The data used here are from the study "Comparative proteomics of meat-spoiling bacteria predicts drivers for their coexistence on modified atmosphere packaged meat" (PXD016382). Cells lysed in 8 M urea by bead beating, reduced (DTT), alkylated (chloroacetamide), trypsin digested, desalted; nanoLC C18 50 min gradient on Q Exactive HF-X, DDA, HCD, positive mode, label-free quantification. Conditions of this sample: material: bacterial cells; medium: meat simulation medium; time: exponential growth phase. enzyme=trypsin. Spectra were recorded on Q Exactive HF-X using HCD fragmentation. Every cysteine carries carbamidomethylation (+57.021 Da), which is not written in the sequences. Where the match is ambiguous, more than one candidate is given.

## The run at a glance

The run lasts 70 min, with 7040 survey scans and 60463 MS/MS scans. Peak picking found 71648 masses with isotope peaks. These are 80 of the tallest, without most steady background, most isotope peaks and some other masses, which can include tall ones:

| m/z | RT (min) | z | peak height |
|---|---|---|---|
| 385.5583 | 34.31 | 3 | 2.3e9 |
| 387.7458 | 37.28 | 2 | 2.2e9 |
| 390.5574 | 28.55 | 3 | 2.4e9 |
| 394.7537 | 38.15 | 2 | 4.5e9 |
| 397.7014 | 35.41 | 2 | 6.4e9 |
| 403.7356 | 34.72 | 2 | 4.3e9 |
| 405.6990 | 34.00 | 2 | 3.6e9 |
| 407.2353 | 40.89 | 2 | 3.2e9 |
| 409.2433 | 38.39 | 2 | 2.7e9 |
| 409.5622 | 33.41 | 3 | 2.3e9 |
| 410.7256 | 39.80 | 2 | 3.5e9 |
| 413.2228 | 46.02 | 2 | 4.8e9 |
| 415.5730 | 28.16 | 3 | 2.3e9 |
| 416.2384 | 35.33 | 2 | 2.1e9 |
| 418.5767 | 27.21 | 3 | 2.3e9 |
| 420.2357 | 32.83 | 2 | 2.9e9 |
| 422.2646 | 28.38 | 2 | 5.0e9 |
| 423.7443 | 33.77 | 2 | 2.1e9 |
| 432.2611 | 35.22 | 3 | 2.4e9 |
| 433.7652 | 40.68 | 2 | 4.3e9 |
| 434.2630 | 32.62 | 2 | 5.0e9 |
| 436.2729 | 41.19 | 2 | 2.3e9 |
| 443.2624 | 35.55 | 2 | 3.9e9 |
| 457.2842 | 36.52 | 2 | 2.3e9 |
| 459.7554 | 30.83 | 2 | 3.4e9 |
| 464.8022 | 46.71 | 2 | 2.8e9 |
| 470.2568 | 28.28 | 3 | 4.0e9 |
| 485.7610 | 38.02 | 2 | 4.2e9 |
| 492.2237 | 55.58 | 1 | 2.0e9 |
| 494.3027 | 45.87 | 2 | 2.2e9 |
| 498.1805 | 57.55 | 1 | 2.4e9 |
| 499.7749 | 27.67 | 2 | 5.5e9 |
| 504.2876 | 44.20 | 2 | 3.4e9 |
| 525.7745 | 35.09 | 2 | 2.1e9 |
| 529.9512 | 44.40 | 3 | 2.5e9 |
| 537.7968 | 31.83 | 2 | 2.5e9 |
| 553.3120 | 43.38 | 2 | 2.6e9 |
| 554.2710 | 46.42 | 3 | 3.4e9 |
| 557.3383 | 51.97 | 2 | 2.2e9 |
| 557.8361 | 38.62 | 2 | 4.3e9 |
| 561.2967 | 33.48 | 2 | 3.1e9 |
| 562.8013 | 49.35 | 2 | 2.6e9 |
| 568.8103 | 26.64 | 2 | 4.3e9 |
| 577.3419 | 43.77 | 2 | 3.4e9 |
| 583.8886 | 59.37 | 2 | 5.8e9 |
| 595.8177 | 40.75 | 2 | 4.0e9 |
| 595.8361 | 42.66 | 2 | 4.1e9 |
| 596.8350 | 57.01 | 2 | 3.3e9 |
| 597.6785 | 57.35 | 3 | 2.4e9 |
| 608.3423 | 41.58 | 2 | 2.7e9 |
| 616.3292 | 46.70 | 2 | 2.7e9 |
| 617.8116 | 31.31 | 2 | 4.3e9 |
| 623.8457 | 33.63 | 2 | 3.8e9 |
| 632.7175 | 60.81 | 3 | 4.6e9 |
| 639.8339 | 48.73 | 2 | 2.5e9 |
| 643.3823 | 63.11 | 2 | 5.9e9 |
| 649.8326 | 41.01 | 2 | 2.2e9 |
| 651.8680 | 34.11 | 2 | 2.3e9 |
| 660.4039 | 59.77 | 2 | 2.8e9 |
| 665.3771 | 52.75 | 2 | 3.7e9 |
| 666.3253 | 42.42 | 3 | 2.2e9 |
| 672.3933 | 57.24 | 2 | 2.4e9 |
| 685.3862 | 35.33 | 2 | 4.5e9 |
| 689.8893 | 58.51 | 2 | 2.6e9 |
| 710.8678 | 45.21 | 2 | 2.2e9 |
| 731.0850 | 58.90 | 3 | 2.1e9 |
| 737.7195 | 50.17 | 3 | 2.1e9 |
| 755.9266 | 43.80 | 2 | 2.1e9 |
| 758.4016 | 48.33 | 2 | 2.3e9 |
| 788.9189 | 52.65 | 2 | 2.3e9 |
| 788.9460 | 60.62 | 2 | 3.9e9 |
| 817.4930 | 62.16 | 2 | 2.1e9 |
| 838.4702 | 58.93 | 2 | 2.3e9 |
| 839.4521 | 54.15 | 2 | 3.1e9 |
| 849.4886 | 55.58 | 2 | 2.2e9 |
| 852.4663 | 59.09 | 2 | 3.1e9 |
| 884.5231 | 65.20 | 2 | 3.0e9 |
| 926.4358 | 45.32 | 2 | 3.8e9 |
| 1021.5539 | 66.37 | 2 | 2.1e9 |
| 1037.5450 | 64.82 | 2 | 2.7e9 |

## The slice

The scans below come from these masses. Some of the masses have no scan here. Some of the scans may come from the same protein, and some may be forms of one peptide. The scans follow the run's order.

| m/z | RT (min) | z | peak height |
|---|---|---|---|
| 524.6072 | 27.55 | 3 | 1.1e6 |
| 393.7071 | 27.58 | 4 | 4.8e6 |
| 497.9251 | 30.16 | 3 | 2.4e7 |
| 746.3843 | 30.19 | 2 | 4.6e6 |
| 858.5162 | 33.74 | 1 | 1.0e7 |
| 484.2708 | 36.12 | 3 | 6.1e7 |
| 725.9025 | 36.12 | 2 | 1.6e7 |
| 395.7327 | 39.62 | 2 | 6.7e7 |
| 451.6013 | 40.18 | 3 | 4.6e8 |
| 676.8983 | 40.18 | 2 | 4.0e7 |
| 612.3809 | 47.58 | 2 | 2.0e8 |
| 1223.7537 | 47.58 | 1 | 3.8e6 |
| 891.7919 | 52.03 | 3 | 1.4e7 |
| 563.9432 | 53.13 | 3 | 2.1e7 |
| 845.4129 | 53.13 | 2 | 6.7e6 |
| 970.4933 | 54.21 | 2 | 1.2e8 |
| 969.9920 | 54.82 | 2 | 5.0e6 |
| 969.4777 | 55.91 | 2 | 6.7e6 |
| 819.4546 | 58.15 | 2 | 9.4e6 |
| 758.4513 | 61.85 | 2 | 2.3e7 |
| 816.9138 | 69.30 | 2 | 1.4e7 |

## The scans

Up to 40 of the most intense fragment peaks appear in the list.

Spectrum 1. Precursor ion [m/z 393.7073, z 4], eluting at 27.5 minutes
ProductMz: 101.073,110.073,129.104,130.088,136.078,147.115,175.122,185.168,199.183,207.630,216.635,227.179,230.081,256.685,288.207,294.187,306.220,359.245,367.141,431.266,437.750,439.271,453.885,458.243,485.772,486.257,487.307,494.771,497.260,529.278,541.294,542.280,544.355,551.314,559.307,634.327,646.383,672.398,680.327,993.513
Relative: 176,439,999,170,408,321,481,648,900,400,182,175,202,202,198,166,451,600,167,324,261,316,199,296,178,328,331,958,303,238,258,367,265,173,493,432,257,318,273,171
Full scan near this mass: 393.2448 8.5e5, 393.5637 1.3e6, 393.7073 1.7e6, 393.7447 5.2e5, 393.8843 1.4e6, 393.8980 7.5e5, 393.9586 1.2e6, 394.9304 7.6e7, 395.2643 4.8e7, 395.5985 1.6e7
Leading candidate: VINDHPYVSDEKR, 0.90
Source protein: LacI family transcriptional regulator (BTBSAS_80015, A0A1D2KH80)
Peak annotations: 110.073 (H immonium), 136.078 (Y immonium), 175.122 (y1), 185.168 (a2), 207.630 (y3-H2O^2), 216.635 (y3^2), 367.141 (internal-NDH), 453.885 (y11^3), 497.260 (y8^2), 529.278 (y4-H2O), 634.327 (y5), 680.327 (y11^2), 993.513 (y8)

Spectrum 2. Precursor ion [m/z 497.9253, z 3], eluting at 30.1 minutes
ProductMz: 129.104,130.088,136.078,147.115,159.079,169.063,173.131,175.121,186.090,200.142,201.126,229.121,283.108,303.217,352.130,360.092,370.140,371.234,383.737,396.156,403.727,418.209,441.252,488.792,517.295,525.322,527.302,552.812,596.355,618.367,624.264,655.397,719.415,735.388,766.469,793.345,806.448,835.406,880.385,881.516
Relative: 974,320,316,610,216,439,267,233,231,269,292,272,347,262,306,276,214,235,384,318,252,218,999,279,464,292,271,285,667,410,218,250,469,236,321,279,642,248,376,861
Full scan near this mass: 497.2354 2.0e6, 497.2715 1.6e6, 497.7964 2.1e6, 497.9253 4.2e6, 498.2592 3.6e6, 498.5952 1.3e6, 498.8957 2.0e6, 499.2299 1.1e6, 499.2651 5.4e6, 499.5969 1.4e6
Leading candidate: EGNSANLSTSIDRK, 0.99
Source protein: GTP pyrophosphokinase (rsh, A0A1D2KV69)
Peak annotations: 129.104 (y1-H2O), 130.088 (y1-NH3), 147.115 (y1), 159.079 (a2), 169.063 (b2-H2O), 283.108 (b3-H2O), 303.217 (y2), 370.140 (b4-H2O), 403.727 (y7^2), 517.295 (y9^2), 552.812 (y10^2), 618.367 (y5), 719.415 (y6), 806.448 (y7)

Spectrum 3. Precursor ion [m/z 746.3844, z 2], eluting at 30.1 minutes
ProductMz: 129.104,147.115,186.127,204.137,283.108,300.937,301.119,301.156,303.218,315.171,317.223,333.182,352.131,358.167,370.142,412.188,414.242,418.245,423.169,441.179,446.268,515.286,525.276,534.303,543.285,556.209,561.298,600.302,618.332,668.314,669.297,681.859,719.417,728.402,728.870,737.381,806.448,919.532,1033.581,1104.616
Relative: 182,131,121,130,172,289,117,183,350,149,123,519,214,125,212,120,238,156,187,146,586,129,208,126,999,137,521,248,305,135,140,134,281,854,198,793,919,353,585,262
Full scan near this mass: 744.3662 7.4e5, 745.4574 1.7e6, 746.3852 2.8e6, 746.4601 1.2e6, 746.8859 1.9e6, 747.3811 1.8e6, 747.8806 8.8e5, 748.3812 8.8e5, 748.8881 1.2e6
The same neutral mass as scan 2, in a different charge state and at about the same time. Recurring here: that scan's y1, y2, y6 and y7.
Leading candidate: EGNSANLSTSIDRK, 0.99
Source protein: GTP pyrophosphokinase (rsh, A0A1D2KV69)
Peak annotations: 129.104 (y1-H2O), 147.115 (y1), 283.108 (b3-H2O), 301.119 (b3), 303.218 (y2), 315.171 (internal-NLS), 370.142 (b4-H2O), 418.245 (y3), 441.179 (b5-H2O), 556.209 (b6-NH3), 668.314 (b7-H2O), 669.297 (b7-NH3), 681.859 (y13^2), 719.417 (y6), 737.381 (precursor-H2O^2), 806.448 (y7), 919.532 (y8), 1033.581 (y9), 1104.616 (y10)

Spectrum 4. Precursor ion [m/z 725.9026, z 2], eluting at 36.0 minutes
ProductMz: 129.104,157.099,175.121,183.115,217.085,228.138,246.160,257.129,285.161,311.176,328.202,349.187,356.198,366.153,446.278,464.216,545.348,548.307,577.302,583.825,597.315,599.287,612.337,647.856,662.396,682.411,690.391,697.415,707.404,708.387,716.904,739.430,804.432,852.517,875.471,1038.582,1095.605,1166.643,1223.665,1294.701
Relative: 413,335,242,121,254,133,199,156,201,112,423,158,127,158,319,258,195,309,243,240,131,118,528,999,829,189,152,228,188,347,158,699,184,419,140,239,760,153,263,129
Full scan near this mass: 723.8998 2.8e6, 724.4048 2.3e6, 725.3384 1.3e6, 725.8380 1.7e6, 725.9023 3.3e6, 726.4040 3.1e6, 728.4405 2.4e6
Leading candidate: GVAGAGGEIGHVTVAR, 0.99
Source protein: Glucokinase (glcK, A0A1D2LU08)
Peak annotations: 129.104 (a2), 157.099 (b2), 175.121 (y1), 228.138 (b3), 246.160 (y2), 257.129 (internal-AGAG), 285.161 (b4), 328.202 (y3-NH3), 356.198 (b5), 446.278 (y4), 545.348 (y5), 548.307 (y11^2), 583.825 (y12^2), 599.287 (b8), 612.337 (y13^2), 647.856 (y14^2), 682.411 (y6), 739.430 (y7), 852.517 (y8), 1038.582 (y10), 1095.605 (y11), 1166.643 (y12), 1223.665 (y13), 1294.701 (y14)

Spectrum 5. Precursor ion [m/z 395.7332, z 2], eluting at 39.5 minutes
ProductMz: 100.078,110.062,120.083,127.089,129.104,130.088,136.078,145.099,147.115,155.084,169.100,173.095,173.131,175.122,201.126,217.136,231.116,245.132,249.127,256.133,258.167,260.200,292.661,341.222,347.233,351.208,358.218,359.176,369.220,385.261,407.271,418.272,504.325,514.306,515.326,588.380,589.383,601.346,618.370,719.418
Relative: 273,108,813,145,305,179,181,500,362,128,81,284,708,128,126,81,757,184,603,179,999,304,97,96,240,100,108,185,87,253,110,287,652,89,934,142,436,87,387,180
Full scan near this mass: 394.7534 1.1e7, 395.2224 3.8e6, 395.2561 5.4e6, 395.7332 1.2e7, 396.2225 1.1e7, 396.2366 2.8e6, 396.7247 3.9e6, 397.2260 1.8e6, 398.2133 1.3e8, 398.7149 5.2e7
Leading candidate: ATNPFLK, 0.99
Source protein: MBL fold metallo-hydrolase (yqgX, A0A1D2KCQ7)
Peak annotations: 120.083 (F immonium), 129.104 (y1-H2O), 130.088 (y1-NH3), 145.099 (a2), 147.115 (y1), 155.084 (b2-H2O), 173.095 (b2), 260.200 (y2), 351.208 (y6-H2O^2), 358.218 (internal-PFL), 359.176 (internal-NPF), 407.271 (y3), 504.325 (y4), 601.346 (y5-NH3), 618.370 (y5), 719.418 (y6)

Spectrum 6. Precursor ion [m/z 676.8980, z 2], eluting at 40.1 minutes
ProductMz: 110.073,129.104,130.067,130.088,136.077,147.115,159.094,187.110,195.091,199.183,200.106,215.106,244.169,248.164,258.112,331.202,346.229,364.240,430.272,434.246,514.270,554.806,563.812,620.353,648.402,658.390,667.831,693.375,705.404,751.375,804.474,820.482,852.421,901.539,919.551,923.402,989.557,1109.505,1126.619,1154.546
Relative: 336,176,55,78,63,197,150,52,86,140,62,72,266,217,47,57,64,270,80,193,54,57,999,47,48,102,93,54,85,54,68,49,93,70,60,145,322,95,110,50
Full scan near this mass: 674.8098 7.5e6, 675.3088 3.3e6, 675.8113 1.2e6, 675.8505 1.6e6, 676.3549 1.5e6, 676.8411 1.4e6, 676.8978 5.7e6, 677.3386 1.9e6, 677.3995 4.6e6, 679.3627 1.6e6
Leading candidate: LIHGQVATVWTK, 0.99
Source protein: Fructose-specific PTS enzymes: IIB component (levE, A0A2X0QLZ7)
Peak annotations: 110.073 (H immonium), 129.104 (y1-H2O), 130.088 (y1-NH3), 147.115 (y1), 159.094 (W immonium), 195.091 (internal-HG), 199.183 (a2), 248.164 (y2), 346.229 (b3-H2O), 364.240 (b3), 434.246 (y3), 554.806 (y10-H2O^2), 563.812 (y10^2), 620.353 (y11^2), 705.404 (y6), 804.474 (y7), 820.482 (b8), 901.539 (b9-H2O), 919.551 (b9), 989.557 (y9), 1126.619 (y10)
Probable co-eluting peptide: ERLDYMDVSPK, charge 2, m/z 676.84; its peaks: 244.169 (y2), 331.202 (y3), 430.272 (y4), 514.270 (b4), 923.402 (b7), 1109.505 (b9)

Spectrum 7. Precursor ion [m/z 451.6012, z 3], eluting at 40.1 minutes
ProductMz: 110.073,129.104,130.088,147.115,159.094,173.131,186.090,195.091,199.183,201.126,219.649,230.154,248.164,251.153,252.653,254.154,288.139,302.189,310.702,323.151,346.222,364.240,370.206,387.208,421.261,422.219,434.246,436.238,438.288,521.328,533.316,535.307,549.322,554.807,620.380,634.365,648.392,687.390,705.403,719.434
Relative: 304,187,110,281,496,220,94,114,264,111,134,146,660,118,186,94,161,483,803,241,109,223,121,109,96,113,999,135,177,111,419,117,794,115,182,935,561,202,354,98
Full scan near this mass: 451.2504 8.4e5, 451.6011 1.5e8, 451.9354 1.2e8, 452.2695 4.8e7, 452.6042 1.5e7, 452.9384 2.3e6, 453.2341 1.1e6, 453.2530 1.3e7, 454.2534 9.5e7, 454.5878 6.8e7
The same neutral mass as scan 6, at another charge and at about the same time. The peaks in common include scan 6's b3, y1, y2, y3 and y6.
Leading candidate: LIHGQVATVWTK, 0.99
Source protein: Fructose-specific PTS enzymes: IIB component (levE, A0A2X0QLZ7)
Peak annotations: 110.073 (H immonium), 129.104 (y1-H2O), 130.088 (y1-NH3), 147.115 (y1), 159.094 (W immonium), 173.131 (internal-TV-CO), 186.090 (internal-GQ), 195.091 (internal-HG), 199.183 (a2), 201.126 (internal-TV), 230.154 (y2-H2O), 248.164 (y2), 251.153 (internal-IH), 288.139 (internal-WT), 323.151 (internal-HGQ), 364.240 (b3), 387.208 (internal-TVW), 421.261 (b4), 422.219 (internal-HGQV), 434.246 (y3), 436.238 (internal-IHGQ), 521.328 (a5), 533.316 (y4), 549.322 (b5), 554.807 (y10-H2O^2), 634.365 (y5), 648.392 (b6), 687.390 (y6-H2O), 705.403 (y6), 719.434 (b7)

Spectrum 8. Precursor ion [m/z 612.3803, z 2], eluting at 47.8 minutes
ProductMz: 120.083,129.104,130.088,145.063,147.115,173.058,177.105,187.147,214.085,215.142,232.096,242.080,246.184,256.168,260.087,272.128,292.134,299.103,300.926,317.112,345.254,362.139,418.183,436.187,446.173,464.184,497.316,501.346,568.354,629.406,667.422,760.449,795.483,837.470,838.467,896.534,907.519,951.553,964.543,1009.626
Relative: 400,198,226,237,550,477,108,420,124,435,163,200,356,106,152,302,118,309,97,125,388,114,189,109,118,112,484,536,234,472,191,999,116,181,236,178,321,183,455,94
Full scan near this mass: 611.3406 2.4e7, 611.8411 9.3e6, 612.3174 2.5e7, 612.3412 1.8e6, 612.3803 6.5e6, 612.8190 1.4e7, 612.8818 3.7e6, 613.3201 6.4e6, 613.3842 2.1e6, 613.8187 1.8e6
Leading candidate: TLLTQVAPPGVK, 0.99
Source protein: Fructose-specific PTS enzymes: IIB component (levE, A0A2X0QLZ7)
Peak annotations: 129.104 (y1-H2O), 130.088 (y1-NH3), 147.115 (y1), 187.147 (a2), 215.142 (b2), 246.184 (y2), 497.316 (y5), 568.354 (y6), 667.422 (y7), 795.483 (y8), 896.534 (y9), 1009.626 (y10)

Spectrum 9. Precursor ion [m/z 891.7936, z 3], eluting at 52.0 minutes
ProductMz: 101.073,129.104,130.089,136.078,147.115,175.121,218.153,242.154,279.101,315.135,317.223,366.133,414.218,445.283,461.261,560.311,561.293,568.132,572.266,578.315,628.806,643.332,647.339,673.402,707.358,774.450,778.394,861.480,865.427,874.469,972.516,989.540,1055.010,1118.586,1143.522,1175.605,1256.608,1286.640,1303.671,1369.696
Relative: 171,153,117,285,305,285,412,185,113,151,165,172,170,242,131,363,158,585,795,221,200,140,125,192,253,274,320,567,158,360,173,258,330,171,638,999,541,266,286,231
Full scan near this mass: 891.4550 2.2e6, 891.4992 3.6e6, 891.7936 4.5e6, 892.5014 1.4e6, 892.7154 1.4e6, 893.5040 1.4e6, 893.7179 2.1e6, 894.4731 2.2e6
Leading candidate: unidentified

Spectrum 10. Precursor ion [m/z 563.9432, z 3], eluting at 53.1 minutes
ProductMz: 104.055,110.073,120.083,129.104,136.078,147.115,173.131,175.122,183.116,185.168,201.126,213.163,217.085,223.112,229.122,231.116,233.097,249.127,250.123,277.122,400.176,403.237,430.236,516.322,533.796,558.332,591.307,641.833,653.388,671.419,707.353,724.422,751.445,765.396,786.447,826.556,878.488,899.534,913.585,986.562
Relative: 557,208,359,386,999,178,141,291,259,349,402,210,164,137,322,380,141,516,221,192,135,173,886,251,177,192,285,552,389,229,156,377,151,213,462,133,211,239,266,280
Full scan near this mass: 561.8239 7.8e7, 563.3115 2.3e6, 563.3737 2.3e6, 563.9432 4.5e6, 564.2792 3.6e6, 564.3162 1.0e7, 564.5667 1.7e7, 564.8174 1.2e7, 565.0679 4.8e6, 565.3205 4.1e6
Leading candidate: EFMTDDNLAHIIDR, 0.99
Source protein: GTP pyrophosphokinase (rsh, A0A1D2KV69)
Peak annotations: 104.055 (M immonium), 110.073 (H immonium), 120.083 (F immonium), 175.122 (y1), 249.127 (a2), 277.122 (b2), 403.237 (y3), 516.322 (y4), 533.796 (y9^2), 591.307 (y10^2), 641.833 (y11^2), 653.388 (y5), 707.353 (y12^2), 724.422 (y6)

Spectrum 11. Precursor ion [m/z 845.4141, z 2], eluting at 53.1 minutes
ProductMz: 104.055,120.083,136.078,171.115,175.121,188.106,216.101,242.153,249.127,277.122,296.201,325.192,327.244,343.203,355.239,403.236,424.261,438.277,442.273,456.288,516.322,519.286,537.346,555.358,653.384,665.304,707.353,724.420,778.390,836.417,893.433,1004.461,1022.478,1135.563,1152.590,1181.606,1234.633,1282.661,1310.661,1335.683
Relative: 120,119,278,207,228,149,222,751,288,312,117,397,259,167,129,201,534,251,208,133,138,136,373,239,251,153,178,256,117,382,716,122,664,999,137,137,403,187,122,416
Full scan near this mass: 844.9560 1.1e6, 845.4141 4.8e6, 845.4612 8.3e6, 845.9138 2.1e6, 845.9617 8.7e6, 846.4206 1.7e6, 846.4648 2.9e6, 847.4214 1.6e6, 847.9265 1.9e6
Same neutral mass as scan 10, at another charge and at about the same time. Shared peaks include scan 10's b2, y1, y3, y4, y5, y6 and y12^2.
Leading candidate: EFMTDDNLAHIIDR, 0.99
Source protein: GTP pyrophosphokinase (rsh, A0A1D2KV69)
Peak annotations: 104.055 (M immonium), 120.083 (F immonium), 175.121 (y1), 249.127 (a2), 277.122 (b2), 403.236 (y3), 516.322 (y4), 653.384 (y5), 707.353 (y12^2), 724.420 (y6), 1181.606 (y10), 1282.661 (y11)

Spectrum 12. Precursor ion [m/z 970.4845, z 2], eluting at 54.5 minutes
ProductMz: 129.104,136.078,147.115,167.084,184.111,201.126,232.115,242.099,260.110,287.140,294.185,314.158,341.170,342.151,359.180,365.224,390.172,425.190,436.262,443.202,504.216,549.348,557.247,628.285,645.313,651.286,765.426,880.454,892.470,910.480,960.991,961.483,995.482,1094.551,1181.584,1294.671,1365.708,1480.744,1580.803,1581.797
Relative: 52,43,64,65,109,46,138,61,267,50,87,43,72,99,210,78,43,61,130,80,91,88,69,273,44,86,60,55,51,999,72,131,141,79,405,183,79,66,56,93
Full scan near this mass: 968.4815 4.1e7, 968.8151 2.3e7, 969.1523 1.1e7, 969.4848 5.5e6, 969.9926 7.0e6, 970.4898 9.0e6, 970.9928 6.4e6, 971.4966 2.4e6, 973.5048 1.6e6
Leading candidate: QMVTN(deam)AISVDDTDIAAFK, 0.65; or QMVTNAISVDDTDIAAFK selected as M+1, 0.35
The extra dalton could be deamidation or an isotope peak.
Source protein: Fructose-specific PTS enzymes: IIB component (levE, A0A2X0QLZ7)
Peak annotations under the best match: 129.104 (y1-H2O), 147.115 (y1), 201.126 (internal-VT), 232.115 (a2), 242.099 (b2-H2O), 260.110 (b2), 294.185 (y2), 341.170 (b3-H2O), 342.151 (b3-NH3), 359.180 (b3), 365.224 (y3), 436.262 (y4), 443.202 (b4-NH3), 549.348 (y5), 557.247 (b5-H2O), 628.285 (b6-H2O), 765.426 (y7), 880.454 (y8), 961.483 (precursor-H2O^2), 995.482 (y9), 1094.551 (y10), 1181.584 (y11), 1294.671 (y12), 1365.708 (y13), 1480.744 (y14), 1581.797 (y15)

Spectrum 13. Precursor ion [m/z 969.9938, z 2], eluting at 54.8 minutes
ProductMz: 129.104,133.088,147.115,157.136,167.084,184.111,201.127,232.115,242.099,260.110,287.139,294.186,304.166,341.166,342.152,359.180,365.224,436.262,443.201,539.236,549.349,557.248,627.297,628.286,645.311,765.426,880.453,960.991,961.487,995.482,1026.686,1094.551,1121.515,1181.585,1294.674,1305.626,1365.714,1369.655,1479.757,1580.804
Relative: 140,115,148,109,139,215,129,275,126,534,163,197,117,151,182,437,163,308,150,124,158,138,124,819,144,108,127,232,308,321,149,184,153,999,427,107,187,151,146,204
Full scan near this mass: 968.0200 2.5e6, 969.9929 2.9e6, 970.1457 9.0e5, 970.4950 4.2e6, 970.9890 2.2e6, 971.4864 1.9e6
Leading candidate: QMVTNAISVDDTDIAAFK, 0.99
Source protein: Fructose-specific PTS enzymes: IIB component (levE, A0A2X0QLZ7)
Peak annotations: 129.104 (y1-H2O), 147.115 (y1), 201.127 (internal-VT), 232.115 (a2), 242.099 (b2-H2O), 260.110 (b2), 287.139 (internal-TNA), 294.186 (y2), 341.166 (b3-H2O), 342.152 (b3-NH3), 359.180 (b3), 365.224 (y3), 436.262 (y4), 443.201 (b4-NH3), 549.349 (y5), 557.248 (b5-NH3), 627.297 (b6-H2O), 628.286 (b6-NH3), 645.311 (b6), 765.426 (y7), 880.453 (y8), 960.991 (precursor-H2O^2), 961.487 (precursor-NH3^2), 995.482 (y9), 1094.551 (y10), 1181.585 (y11), 1294.674 (y12), 1365.714 (y13), 1479.757 (y14), 1580.804 (y15)

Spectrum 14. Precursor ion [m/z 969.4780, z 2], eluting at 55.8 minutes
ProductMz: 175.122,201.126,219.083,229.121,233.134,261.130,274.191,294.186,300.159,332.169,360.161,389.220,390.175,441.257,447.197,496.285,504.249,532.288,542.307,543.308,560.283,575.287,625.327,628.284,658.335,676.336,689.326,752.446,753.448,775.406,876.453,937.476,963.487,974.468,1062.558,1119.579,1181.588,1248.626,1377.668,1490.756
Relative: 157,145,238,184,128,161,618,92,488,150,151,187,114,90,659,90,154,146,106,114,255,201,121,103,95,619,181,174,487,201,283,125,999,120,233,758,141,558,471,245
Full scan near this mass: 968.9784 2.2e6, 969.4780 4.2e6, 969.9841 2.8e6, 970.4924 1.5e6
Leading candidate: DLAM(ox)LEEGVSTVTADDVR selected as M+1, 0.90
Source protein: D-alanine aminotransferase (dat, A0A1D2L7U6)
Peak annotations: 175.122 (y1), 201.126 (a2), 219.083 (internal-AM(ox)), 229.121 (b2), 233.134 (internal-M(ox)L-CO), 261.130 (internal-M(ox)L), 274.191 (y2), 300.159 (b3), 332.169 (internal-LAM(ox)), 389.220 (y3), 390.175 (internal-M(ox)LE), 447.197 (b4), 496.285 (b5-CH4SO), 504.249 (y4), 532.288 (a5), 560.283 (b5), 575.287 (y5), 625.327 (b6-CH4SO), 676.336 (y6), 689.326 (b6), 775.406 (y7), 876.453 (y8), 963.487 (y9), 974.468 (b9), 1062.558 (y10), 1119.579 (y11), 1248.626 (y12), 1377.668 (y13), 1490.756 (y14)

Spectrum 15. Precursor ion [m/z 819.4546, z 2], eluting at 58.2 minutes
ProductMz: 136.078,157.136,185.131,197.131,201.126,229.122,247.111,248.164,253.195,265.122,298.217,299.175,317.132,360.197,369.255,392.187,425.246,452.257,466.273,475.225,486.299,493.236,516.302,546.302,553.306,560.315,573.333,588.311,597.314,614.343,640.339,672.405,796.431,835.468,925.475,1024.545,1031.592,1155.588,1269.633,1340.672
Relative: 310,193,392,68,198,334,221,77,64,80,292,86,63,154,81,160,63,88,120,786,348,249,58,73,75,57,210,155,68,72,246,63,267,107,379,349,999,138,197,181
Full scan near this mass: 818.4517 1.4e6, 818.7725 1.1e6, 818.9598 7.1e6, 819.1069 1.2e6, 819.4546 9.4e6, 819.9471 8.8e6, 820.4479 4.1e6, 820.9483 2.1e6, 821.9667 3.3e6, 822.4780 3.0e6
Leading candidate: DLYTIPVYVSPIEK selected as M+1, 0.99
Source protein: MBL fold metallo-hydrolase (yqgX, A0A1D2KCQ7)
Peak annotations: 136.078 (Y immonium), 197.131 (internal-PV), 201.126 (a2), 229.122 (b2), 247.111 (internal-YT-H2O), 265.122 (internal-YT), 360.197 (internal-PVY), 392.187 (b3), 475.225 (b4-H2O), 486.299 (y4), 493.236 (b4), 516.302 (y9^2), 546.302 (internal-PVYVS), 573.333 (y5), 588.311 (b5-H2O), 672.405 (y6), 835.468 (y7), 1031.592 (y9)

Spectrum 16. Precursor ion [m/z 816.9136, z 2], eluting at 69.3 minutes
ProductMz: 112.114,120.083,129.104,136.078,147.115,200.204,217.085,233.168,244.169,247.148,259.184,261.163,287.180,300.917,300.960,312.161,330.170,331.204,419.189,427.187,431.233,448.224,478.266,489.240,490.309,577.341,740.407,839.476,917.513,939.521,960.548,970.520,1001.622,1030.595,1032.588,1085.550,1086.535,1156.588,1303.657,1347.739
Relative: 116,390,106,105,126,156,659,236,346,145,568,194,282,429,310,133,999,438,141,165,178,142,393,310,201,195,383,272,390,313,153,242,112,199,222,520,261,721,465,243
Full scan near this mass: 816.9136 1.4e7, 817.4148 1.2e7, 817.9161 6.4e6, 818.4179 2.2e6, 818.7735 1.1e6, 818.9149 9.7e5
Leading candidate: TDLFADMVYVFSPK, 0.99
Source protein: GTP pyrophosphokinase (rsh, A0A1D2KV69)
Peak annotations: 120.083 (F immonium), 129.104 (y1-H2O), 136.078 (Y immonium), 147.115 (y1), 217.085 (b2), 233.168 (internal-LF-CO), 244.169 (y2), 247.148 (internal-VF), 261.163 (internal-LF), 312.161 (b3-H2O), 330.170 (b3), 331.204 (y3), 431.233 (internal-VFSP), 577.341 (y5), 740.407 (y6), 839.476 (y7), 970.520 (y8), 1085.550 (y9), 1156.588 (y10), 1303.657 (y11)

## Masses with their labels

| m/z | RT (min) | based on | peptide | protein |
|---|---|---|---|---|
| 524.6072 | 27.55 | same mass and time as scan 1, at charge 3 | VINDHPYVSDEKR | LacI family transcriptional regulator (A0A1D2KH80) |
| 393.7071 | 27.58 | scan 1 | VINDHPYVSDEKR | LacI family transcriptional regulator (A0A1D2KH80) |
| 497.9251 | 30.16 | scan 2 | EGNSANLSTSIDRK | rsh |
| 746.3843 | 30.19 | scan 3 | EGNSANLSTSIDRK | rsh |
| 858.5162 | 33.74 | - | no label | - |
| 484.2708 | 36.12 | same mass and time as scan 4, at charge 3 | GVAGAGGEIGHVTVAR | glcK |
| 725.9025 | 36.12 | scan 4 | GVAGAGGEIGHVTVAR | glcK |
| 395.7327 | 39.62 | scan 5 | ATNPFLK | yqgX |
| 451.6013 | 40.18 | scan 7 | LIHGQVATVWTK | levE |
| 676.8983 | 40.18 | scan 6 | LIHGQVATVWTK | levE |
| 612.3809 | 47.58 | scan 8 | TLLTQVAPPGVK | levE |
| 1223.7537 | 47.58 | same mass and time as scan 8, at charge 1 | TLLTQVAPPGVK | levE |
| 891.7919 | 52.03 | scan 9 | no label | - |
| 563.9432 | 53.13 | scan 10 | EFMTDDNLAHIIDR | rsh |
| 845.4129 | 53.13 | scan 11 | EFMTDDNLAHIIDR | rsh |
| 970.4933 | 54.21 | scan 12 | QMVTN(deam)AISVDDTDIAAFK (uncertain) | levE |
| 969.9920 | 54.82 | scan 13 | QMVTNAISVDDTDIAAFK | levE |
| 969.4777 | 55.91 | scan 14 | DLAM(ox)LEEGVSTVTADDVR selected as M+1 | dat |
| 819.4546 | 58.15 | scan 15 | DLYTIPVYVSPIEK selected as M+1 | yqgX |
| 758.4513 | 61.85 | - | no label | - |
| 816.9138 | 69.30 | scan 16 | TDLFADMVYVFSPK | rsh |

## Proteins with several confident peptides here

- Scans 2, 3, 10, 11 and 16: 3 peptides of GTP pyrophosphokinase (rsh, A0A1D2KV69). These scans cover residues 348-361, 387-400 and 510-523 of its 742 residues.
- Scans 5 and 15: 2 peptides of MBL fold metallo-hydrolase (yqgX, A0A1D2KCQ7). These scans cover residues 69-82 and 199-205 of its 205 residues.
- Scans 6, 7, 8, 12 and 13: 3 peptides of Fructose-specific PTS enzymes: IIB component (levE, A0A2X0QLZ7). These scans cover residues 12-23, 45-56 and 114-131 of its 161 residues.